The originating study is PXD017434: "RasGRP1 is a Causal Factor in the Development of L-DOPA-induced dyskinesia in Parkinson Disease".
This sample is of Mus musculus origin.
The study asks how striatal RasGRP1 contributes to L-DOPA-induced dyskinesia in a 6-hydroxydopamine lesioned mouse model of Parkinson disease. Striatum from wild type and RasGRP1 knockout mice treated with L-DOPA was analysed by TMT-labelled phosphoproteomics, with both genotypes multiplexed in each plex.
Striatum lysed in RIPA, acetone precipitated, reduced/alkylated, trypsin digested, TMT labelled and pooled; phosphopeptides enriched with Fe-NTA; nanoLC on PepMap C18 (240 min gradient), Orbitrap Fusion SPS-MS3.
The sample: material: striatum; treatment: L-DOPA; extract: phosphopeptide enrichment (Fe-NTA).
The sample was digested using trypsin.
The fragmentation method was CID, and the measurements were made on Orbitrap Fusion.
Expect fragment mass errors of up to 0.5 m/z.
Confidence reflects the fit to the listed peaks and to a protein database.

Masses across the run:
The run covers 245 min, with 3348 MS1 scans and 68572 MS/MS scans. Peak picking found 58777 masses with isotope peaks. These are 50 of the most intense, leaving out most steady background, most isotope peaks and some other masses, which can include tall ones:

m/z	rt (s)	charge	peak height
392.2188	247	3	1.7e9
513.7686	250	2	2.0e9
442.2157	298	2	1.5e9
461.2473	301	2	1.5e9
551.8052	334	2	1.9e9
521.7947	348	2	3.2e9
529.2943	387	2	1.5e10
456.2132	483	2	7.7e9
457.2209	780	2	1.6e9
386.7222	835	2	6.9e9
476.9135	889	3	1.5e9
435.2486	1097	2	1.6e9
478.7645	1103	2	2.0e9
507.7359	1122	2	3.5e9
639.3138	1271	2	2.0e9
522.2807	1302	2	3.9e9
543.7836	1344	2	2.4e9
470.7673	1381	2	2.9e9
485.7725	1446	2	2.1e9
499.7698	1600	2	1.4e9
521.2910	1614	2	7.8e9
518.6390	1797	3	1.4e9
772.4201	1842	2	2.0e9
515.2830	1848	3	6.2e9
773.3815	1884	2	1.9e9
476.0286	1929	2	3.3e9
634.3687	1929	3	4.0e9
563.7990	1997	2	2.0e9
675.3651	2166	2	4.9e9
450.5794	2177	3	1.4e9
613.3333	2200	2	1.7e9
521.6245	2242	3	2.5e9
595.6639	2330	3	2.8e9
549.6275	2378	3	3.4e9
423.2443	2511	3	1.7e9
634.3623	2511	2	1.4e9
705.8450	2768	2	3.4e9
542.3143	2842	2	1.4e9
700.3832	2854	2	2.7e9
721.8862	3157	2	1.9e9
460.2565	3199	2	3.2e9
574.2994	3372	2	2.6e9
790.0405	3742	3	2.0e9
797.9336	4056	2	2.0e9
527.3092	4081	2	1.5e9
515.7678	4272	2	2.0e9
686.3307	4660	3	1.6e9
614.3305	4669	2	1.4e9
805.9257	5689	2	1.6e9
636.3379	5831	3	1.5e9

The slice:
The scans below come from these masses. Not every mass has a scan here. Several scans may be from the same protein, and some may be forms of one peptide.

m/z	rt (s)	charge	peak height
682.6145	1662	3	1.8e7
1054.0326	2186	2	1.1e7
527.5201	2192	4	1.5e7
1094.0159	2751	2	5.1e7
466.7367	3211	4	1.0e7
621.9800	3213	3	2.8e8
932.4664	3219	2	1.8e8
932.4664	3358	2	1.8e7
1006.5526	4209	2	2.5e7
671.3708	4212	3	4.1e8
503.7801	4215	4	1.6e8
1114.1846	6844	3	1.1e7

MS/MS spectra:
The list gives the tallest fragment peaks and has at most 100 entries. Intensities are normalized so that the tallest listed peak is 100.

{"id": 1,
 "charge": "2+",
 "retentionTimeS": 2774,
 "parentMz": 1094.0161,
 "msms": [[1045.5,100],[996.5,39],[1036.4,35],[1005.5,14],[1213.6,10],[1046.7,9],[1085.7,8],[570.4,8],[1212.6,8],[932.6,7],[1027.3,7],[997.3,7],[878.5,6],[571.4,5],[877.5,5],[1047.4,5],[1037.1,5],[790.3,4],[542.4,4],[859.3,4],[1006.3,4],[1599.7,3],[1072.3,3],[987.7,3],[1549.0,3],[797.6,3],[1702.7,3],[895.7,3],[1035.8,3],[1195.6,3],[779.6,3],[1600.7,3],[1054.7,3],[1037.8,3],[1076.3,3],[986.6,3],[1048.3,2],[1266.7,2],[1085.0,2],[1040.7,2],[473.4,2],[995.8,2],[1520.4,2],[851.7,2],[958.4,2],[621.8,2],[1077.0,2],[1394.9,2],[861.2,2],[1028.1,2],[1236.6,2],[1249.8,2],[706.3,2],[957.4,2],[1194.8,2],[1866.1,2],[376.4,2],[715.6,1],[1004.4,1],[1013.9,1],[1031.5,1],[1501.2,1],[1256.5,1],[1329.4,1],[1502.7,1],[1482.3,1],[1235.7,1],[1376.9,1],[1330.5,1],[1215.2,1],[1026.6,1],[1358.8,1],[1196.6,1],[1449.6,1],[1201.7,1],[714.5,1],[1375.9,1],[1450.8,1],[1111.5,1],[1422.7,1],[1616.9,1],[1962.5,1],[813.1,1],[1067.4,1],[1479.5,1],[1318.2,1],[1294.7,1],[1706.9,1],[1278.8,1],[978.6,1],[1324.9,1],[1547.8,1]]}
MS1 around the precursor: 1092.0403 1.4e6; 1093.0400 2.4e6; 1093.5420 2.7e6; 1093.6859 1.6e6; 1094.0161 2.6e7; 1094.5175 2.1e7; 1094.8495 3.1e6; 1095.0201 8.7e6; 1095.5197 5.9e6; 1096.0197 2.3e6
Peak annotations:
mz,ion
570.4,y(3)
987.7,y(8)
1212.6,y(11)
1072.3,b(7)
1195.6,y(11)-NH3
542.4,b(3)-H3PO4
877.5,b(6)-H3PO4
1599.7,b(14)-H2O
1085.0,p-H2O^2
1196.6,y(11)-NH3 isotope
Rank 1: [TMT6plex]-SRS[Phospho]PGT[Phospho]PAGEGSGSPPK[TMT6plex] [0.70] / [TMT6plex]-S[Phospho]RSPGT[Phospho]PAGEGSGSPPK[TMT6plex] [0.20]
From: Alpha-adducin (Add1, Q9QYC0)

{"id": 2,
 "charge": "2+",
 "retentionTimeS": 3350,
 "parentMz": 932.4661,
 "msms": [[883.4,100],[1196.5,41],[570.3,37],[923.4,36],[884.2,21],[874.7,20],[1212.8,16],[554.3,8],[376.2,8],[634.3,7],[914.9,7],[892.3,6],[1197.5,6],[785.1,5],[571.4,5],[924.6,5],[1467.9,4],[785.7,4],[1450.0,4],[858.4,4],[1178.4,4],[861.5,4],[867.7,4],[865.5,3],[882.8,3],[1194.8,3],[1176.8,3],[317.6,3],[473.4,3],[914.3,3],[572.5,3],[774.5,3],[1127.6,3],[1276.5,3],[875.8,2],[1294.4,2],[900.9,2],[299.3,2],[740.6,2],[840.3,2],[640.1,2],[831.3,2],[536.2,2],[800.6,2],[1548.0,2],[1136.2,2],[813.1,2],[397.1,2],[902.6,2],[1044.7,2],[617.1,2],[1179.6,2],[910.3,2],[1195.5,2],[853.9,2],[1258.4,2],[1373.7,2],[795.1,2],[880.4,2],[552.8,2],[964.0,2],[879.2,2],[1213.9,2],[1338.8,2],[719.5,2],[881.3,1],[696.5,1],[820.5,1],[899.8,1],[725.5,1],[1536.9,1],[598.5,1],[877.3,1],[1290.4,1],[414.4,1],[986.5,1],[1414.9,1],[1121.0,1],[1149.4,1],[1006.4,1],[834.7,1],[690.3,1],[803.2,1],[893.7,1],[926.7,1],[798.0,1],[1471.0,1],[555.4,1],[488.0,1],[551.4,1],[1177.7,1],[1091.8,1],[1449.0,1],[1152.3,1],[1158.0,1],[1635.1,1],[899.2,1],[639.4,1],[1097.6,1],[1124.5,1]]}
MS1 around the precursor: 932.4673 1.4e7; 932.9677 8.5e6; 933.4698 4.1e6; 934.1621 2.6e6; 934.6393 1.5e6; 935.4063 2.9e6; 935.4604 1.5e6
Peak annotations:
mz,ion
376.2,y(1)
473.4,y(2)
570.3,y(3)
858.4,y(7)
1212.8,y(11)
1294.4,b(12)
554.3,b(4)-H3PO4
634.3,b(4)-H2O
1196.5,b(12)-H3PO4
1276.5,b(12)-H2O
883.4,p-H3PO4^2
923.4,p-H2O^2
555.4,b(4)-H3PO4 isotope
571.4,y(3) isotope
1197.5,b(12)-H3PO4 isotope
1213.9,y(11) isotope
Rank 1: [TMT6plex]-S[Phospho]PGTPAGEGSGSPPK[TMT6plex] [0.60] / [TMT6plex]-SPGTPAGEGSGS[Phospho]PPK[TMT6plex] [0.35]
From: Alpha-adducin (Add1, Q9QYC0)

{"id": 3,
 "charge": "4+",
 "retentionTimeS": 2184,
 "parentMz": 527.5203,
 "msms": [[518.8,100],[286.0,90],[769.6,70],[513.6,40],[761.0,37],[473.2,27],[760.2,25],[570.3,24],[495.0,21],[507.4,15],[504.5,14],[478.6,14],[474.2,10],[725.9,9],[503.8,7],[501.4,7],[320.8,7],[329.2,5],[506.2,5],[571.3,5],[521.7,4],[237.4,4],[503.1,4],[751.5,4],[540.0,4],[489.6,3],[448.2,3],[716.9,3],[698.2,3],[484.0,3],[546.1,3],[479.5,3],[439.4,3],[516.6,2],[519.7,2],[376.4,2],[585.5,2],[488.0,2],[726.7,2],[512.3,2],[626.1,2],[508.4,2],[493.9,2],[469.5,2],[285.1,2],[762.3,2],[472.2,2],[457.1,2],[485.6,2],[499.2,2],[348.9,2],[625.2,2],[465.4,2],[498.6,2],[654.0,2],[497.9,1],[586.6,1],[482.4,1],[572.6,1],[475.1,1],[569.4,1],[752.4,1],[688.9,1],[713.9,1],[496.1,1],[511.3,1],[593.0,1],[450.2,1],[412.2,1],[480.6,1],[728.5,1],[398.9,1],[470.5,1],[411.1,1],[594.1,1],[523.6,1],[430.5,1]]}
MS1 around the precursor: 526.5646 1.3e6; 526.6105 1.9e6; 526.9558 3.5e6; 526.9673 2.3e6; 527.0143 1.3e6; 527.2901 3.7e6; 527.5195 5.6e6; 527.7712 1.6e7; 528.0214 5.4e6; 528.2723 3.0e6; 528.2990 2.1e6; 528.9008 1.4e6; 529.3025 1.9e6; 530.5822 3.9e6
Peak annotations:
mz,ion
376.4,y(1)
570.3,y(3)
286.0,y(3)^2
725.9,b(13)^2
769.6,b(14)^2
760.2,b(14)-H2O^2
473.2,y(2) or b(2)
571.3,y(3) isotope
Rank 1: [TMT6plex]-SRS[Phospho]PGTPAGEGSGSPPK[TMT6plex] [0.40] / [TMT6plex]-SRSPGTPAGEGSGS[Phospho]PPK[TMT6plex] [0.35] / [TMT6plex]-SRSPGT[Phospho]PAGEGSGSPPK[TMT6plex] [0.10] / [TMT6plex]-SRSPGTPAGEGS[Phospho]GSPPK[TMT6plex] [0.05]
From: Alpha-adducin (Add1, Q9QYC0)

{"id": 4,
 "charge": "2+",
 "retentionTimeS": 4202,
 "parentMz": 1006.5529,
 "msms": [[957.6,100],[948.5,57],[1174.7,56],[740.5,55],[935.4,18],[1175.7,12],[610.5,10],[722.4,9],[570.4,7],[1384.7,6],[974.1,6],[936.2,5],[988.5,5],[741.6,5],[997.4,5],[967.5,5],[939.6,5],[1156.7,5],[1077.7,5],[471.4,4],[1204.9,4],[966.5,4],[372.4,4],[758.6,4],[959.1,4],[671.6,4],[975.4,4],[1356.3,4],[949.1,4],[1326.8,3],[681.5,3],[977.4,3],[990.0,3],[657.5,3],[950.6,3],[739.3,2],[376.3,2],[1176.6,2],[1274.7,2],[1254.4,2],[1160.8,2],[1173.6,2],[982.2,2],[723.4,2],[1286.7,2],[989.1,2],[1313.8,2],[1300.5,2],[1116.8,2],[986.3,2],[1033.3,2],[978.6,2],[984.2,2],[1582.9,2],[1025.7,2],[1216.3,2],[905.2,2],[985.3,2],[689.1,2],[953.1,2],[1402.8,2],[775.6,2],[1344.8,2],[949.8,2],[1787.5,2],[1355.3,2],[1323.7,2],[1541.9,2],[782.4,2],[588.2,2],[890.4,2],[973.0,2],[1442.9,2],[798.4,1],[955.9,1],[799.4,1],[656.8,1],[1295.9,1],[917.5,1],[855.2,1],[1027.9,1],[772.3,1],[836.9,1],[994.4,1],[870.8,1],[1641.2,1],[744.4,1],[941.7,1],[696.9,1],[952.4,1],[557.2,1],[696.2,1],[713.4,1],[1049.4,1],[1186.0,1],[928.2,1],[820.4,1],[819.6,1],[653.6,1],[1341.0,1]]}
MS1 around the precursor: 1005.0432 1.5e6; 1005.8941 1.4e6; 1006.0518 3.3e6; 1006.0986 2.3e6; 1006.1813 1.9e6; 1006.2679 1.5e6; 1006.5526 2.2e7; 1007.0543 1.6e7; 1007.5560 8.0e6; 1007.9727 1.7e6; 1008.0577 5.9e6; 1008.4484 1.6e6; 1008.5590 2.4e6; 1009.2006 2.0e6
Peak annotations:
mz,ion
376.3,y(1)
610.5,y(3)
681.5,y(4)
1077.7,y(8)
1174.7,y(9)
372.4,b(2)
471.4,b(3)
570.4,b(4)
935.4,b(7)
1156.7,y(9)-H2O
1344.8,y(11)-H3PO4
740.5,b(6)-H3PO4
1313.8,b(11)-H2O
1384.7,b(12)-H2O
957.6,p-H3PO4^2
741.6,b(6)-H3PO4 isotope
1175.7,y(9) isotope
Rank 1: [TMT6plex]-AAVVTS[Phospho]PPPTTAPHK[TMT6plex] [0.98]
From: Alpha-adducin (Add1, Q9QYC0)

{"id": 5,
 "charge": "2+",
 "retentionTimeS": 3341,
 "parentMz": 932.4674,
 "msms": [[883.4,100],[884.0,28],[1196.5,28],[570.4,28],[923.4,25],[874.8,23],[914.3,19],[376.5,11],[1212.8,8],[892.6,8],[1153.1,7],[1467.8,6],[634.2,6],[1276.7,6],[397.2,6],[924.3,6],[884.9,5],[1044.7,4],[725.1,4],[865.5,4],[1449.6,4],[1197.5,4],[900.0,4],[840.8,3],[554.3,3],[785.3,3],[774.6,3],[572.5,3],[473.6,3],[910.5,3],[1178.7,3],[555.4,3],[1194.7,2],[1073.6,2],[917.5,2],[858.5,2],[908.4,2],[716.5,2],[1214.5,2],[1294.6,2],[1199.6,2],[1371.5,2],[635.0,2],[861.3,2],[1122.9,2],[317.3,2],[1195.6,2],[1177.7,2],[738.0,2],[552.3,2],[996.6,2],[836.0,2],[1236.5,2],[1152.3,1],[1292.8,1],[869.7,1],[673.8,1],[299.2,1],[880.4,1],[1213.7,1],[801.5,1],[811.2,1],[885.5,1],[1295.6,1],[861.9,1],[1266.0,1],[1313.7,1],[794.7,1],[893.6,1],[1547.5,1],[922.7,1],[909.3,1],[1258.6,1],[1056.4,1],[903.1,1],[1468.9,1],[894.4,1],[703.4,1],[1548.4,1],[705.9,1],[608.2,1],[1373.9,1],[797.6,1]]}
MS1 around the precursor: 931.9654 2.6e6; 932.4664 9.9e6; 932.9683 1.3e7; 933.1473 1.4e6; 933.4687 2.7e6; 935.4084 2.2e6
Peak annotations:
mz,ion
376.5,y(1)
473.6,y(2)
570.4,y(3)
858.5,y(7)
1044.7,y(9)
1212.8,y(11)
1467.8,y(14)
397.2,b(1)
1294.6,b(12)
1194.7,y(11)-H2O
554.3,b(4)-H3PO4
1196.5,b(12)-H3PO4
1276.7,b(12)-H2O
883.4,p-H3PO4^2
923.4,p-H2O^2
1195.6,y(11)-H2O isotope
1197.5,b(12)-H3PO4 isotope
1213.7,y(11) isotope
1295.6,b(12) isotope
1468.9,y(14) isotope
Rank 1: [TMT6plex]-S[Phospho]PGTPAGEGSGSPPK[TMT6plex] [0.95]
From: Alpha-adducin (Add1, Q9QYC0)

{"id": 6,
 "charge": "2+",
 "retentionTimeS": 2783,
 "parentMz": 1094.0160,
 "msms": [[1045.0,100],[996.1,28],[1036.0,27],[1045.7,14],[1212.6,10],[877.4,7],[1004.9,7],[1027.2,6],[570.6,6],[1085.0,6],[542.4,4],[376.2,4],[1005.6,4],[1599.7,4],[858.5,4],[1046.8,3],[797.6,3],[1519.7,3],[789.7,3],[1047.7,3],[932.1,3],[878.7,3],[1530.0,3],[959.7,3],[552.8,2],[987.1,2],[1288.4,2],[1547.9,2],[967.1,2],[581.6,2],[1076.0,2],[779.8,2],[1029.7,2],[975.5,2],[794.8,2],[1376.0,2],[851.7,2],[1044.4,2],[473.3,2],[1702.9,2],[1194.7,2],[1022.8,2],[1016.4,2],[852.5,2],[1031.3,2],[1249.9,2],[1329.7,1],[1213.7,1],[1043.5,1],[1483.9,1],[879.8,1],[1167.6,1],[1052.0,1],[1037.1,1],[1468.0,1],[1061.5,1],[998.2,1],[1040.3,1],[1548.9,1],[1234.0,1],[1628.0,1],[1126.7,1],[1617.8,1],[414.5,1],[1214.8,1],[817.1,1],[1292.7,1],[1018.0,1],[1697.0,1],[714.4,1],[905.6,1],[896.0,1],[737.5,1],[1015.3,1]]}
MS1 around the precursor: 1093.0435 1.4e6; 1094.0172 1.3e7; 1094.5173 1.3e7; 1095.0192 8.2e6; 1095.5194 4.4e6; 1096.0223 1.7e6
Relative to scan 5, the neutral mass is about 323.10 Da heavier. Shared peaks include that scan's y(1), y(3), y(7) and y(11).
Peak annotations:
mz,ion
376.2,y(1)
570.6,y(3)
858.5,y(7)
1212.6,y(11)
1547.9,y(14)
1530.0,y(14)-H2O
542.4,b(3)-H3PO4
877.4,b(6)-H3PO4
1288.4,b(11)-H3PO4
1519.7,b(14)-H3PO4
1599.7,b(14)-H2O
1045.0,p-H3PO4^2
1085.0,p-H2O^2
1213.7,y(11) isotope
1548.9,y(14) isotope
Rank 1: [TMT6plex]-SRS[Phospho]PGT[Phospho]PAGEGSGSPPK[TMT6plex] [0.75] / [TMT6plex]-S[Phospho]RSPGT[Phospho]PAGEGSGSPPK[TMT6plex] [0.20]
From: Alpha-adducin (Add1, Q9QYC0)

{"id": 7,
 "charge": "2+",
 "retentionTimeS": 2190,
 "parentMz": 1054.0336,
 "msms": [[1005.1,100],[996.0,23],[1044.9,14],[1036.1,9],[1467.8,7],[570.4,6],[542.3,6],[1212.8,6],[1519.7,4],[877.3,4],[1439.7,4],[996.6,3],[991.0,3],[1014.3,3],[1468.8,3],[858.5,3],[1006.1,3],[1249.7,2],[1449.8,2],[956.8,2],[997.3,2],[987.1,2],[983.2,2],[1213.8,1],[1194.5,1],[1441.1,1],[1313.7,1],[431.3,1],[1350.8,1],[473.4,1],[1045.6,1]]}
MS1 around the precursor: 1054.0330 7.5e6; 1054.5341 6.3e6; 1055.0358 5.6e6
Against scan 5, this peptide measures about 243.13 Da heavier. Recurring here: scan 5's y(3), y(7), y(11) and y(14).
Peak annotations:
mz,ion
570.4,y(3)
858.5,y(7)
1212.8,y(11)
1467.8,y(14)
1249.7,b(10)
1449.8,y(14)-H2O
542.3,b(3)-H3PO4
877.3,b(6)-H2O
1439.7,b(14)-H3PO4
1519.7,b(14)-H2O
1005.1,p-H3PO4^2
1044.9,p-H2O^2
1213.8,y(11) isotope
1468.8,y(14) isotope
Rank 1: [TMT6plex]-SRS[Phospho]PGTPAGEGSGSPPK[TMT6plex] [0.90] / [TMT6plex]-S[Phospho]RSPGTPAGEGSGSPPK[TMT6plex] [0.10]
From: Alpha-adducin (Add1, Q9QYC0)

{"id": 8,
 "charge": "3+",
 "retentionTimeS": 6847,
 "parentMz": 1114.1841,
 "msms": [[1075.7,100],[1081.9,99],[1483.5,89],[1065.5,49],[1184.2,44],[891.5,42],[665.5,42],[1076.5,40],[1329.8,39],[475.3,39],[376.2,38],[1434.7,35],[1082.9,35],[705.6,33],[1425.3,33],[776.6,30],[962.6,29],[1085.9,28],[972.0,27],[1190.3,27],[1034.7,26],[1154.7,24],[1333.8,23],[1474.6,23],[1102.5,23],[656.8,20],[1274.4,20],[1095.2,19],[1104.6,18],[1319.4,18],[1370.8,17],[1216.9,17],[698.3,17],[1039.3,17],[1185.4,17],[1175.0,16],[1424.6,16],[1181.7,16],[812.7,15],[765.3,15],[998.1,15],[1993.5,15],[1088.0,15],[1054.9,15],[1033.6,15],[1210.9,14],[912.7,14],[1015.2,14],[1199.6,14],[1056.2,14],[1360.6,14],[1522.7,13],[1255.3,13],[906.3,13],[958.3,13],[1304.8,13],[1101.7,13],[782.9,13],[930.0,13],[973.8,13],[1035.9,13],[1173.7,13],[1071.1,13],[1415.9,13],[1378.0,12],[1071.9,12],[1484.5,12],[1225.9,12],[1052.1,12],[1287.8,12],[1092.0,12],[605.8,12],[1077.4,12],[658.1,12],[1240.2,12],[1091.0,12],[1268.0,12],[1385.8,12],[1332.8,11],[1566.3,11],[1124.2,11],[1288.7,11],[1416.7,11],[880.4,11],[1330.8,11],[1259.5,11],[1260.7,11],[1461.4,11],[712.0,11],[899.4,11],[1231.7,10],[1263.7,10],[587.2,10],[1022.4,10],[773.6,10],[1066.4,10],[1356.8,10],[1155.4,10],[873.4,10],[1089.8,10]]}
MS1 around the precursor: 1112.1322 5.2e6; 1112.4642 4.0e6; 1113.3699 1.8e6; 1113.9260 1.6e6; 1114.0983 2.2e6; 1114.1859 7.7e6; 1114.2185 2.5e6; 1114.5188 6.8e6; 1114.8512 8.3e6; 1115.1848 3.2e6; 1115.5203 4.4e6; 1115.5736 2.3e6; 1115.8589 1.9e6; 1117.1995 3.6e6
Peak annotations:
mz,ion
376.2,y(1)
475.3,y(2)
605.8,y(9)^2
880.4,y(14)^2
891.5,b(13)^2
1065.5,b(16)^2
1434.7,b(10)-H2O
Rank 1: [TMT6plex]-DFGFGM[Oxidation]TC[Carbamidomethyl]QYQSDFLSVGGFDMEVK[TMT6plex] selected as M+1 [0.15] / [TMT6plex]-M[Oxidation]DDPAAPGPAGSPANDNGNGNGNGNGNGNGGK[TMT6plex] selected as M+1 [0.10] / [TMT6plex]-M[Oxidation]DDPAAPGPAGSPANDNGNGNGNGNGNGN[Deamidated]GGK[TMT6plex] [0.05] / [TMT6plex]-M[Oxidation]DDPAAPGPAGSPANDNGNGNGNGNGN[Deamidated]GNGGK[TMT6plex] [0.05] / something unlisted [0.65]

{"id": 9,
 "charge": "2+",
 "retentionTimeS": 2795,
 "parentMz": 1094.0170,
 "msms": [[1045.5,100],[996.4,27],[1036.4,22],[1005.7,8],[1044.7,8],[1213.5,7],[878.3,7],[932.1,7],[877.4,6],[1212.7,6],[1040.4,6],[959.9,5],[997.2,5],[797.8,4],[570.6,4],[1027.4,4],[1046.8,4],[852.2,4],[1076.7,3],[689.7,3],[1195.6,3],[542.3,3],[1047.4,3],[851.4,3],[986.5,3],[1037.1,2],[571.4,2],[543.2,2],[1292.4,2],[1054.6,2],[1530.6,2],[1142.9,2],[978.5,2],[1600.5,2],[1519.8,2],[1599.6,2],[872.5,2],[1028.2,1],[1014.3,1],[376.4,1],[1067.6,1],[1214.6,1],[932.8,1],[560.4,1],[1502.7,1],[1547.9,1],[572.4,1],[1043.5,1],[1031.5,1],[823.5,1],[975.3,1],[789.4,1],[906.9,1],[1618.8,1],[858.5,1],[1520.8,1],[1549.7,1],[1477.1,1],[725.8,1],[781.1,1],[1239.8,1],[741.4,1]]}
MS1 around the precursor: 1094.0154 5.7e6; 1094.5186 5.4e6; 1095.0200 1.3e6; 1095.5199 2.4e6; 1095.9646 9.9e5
Peak annotations:
mz,ion
570.6,y(3)
1212.7,y(11)
1195.6,y(11)-NH3
542.3,b(3)-H3PO4
877.4,b(6)-H3PO4
1519.8,b(14)-H3PO4
1520.8,b(14)-H3PO4 isotope
Rank 1: [TMT6plex]-SRS[Phospho]PGT[Phospho]PAGEGSGSPPK[TMT6plex] [0.70] / [TMT6plex]-S[Phospho]RSPGT[Phospho]PAGEGSGSPPK[TMT6plex] [0.20]
From: Alpha-adducin (Add1, Q9QYC0)

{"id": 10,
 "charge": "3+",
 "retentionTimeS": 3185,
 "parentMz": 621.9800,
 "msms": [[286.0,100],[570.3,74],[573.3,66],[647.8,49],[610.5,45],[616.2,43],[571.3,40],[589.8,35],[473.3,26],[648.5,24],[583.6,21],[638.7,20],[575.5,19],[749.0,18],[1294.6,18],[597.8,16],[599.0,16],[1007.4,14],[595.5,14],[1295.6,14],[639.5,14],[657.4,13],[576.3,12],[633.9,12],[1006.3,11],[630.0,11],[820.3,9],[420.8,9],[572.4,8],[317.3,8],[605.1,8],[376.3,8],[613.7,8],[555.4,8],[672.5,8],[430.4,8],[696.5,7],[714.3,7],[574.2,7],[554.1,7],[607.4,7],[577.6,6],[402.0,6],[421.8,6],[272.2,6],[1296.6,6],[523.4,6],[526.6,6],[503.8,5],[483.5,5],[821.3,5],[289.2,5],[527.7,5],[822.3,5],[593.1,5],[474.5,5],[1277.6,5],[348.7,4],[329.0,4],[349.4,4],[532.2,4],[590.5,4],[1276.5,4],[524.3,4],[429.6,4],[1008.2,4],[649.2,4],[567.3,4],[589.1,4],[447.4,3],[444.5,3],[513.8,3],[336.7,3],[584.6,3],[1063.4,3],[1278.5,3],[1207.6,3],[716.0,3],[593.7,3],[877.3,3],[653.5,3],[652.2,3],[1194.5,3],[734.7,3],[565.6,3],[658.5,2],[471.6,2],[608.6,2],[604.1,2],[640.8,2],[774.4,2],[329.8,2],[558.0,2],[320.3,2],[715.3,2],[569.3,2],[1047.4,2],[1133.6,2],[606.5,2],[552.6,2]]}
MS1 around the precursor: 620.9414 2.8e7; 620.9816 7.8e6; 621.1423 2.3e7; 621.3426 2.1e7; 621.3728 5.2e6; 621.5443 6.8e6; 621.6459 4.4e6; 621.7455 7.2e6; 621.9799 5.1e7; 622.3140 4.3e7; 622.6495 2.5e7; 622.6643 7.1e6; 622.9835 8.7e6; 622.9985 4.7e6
Same neutral mass as scan 5, at another charge, but 3 min earlier. A modification may sit on another residue here, which would move the fragments between the two sites. Recurring here: that scan's b(12), y(1), y(2) and y(3).
Peak annotations:
mz,ion
376.3,y(1)
473.3,y(2)
570.3,y(3)
286.0,y(3)^2
657.4,y(4)
714.3,y(5)
429.6,y(7)^2
774.4,y(14)^2
317.3,b(1)
652.2,b(4)
820.3,b(6)
877.3,b(7)
1006.3,b(8)
1063.4,b(9)
575.5,b(10)^2
1294.6,b(12)
647.8,b(12)^2
420.8,y(7)-H2O^2
597.8,y(11)-H2O^2
648.5,y(12)-H3PO4^2
555.4,b(11)-H3PO4^2
595.5,b(11)-H2O^2
1276.5,b(12)-H2O
638.7,b(12)-H2O^2
289.2,a(1)
589.8,p-H3PO4^3
616.2,p-H2O^3
658.5,y(4) isotope
715.3,y(5) isotope
821.3,b(6) isotope
1295.6,b(12) isotope
Rank 1: [TMT6plex]-SPGT[Phospho]PAGEGSGSPPK[TMT6plex] [0.95]
From: Alpha-adducin (Add1, Q9QYC0)

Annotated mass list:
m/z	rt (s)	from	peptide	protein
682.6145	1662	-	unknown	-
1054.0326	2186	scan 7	[TMT6plex]-SRS[Phospho]PGTPAGEGSGSPPK[TMT6plex] (site uncertain)	Add1
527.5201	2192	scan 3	[TMT6plex]-SRS[Phospho]PGTPAGEGSGSPPK[TMT6plex] (site uncertain)	Add1
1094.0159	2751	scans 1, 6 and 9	[TMT6plex]-SRS[Phospho]PGT[Phospho]PAGEGSGSPPK[TMT6plex] (site uncertain)	Add1
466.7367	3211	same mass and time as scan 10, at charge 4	[TMT6plex]-SPGT[Phospho]PAGEGSGSPPK[TMT6plex]	Add1
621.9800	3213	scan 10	[TMT6plex]-SPGT[Phospho]PAGEGSGSPPK[TMT6plex]	Add1
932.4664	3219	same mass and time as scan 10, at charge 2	[TMT6plex]-SPGT[Phospho]PAGEGSGSPPK[TMT6plex]	Add1
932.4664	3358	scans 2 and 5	[TMT6plex]-S[Phospho]PGTPAGEGSGSPPK[TMT6plex]	Add1
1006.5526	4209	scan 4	[TMT6plex]-AAVVTS[Phospho]PPPTTAPHK[TMT6plex]	Add1
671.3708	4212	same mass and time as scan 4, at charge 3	[TMT6plex]-AAVVTS[Phospho]PPPTTAPHK[TMT6plex]	Add1
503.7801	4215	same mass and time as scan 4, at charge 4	[TMT6plex]-AAVVTS[Phospho]PPPTTAPHK[TMT6plex]	Add1
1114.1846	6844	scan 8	[TMT6plex]-DFGFGM[Oxidation]TC[Carbamidomethyl]QYQSDFLSVGGFDMEVK[TMT6plex] selected as M+1 (only a guess)	-

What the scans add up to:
- Scans 1, 2, 3, 4, 5, 6, 7, 9 and 10: 3 peptides of Alpha-adducin (Add1, Q9QYC0). These scans cover residues 7-21 and 353-369 of its 735 residues.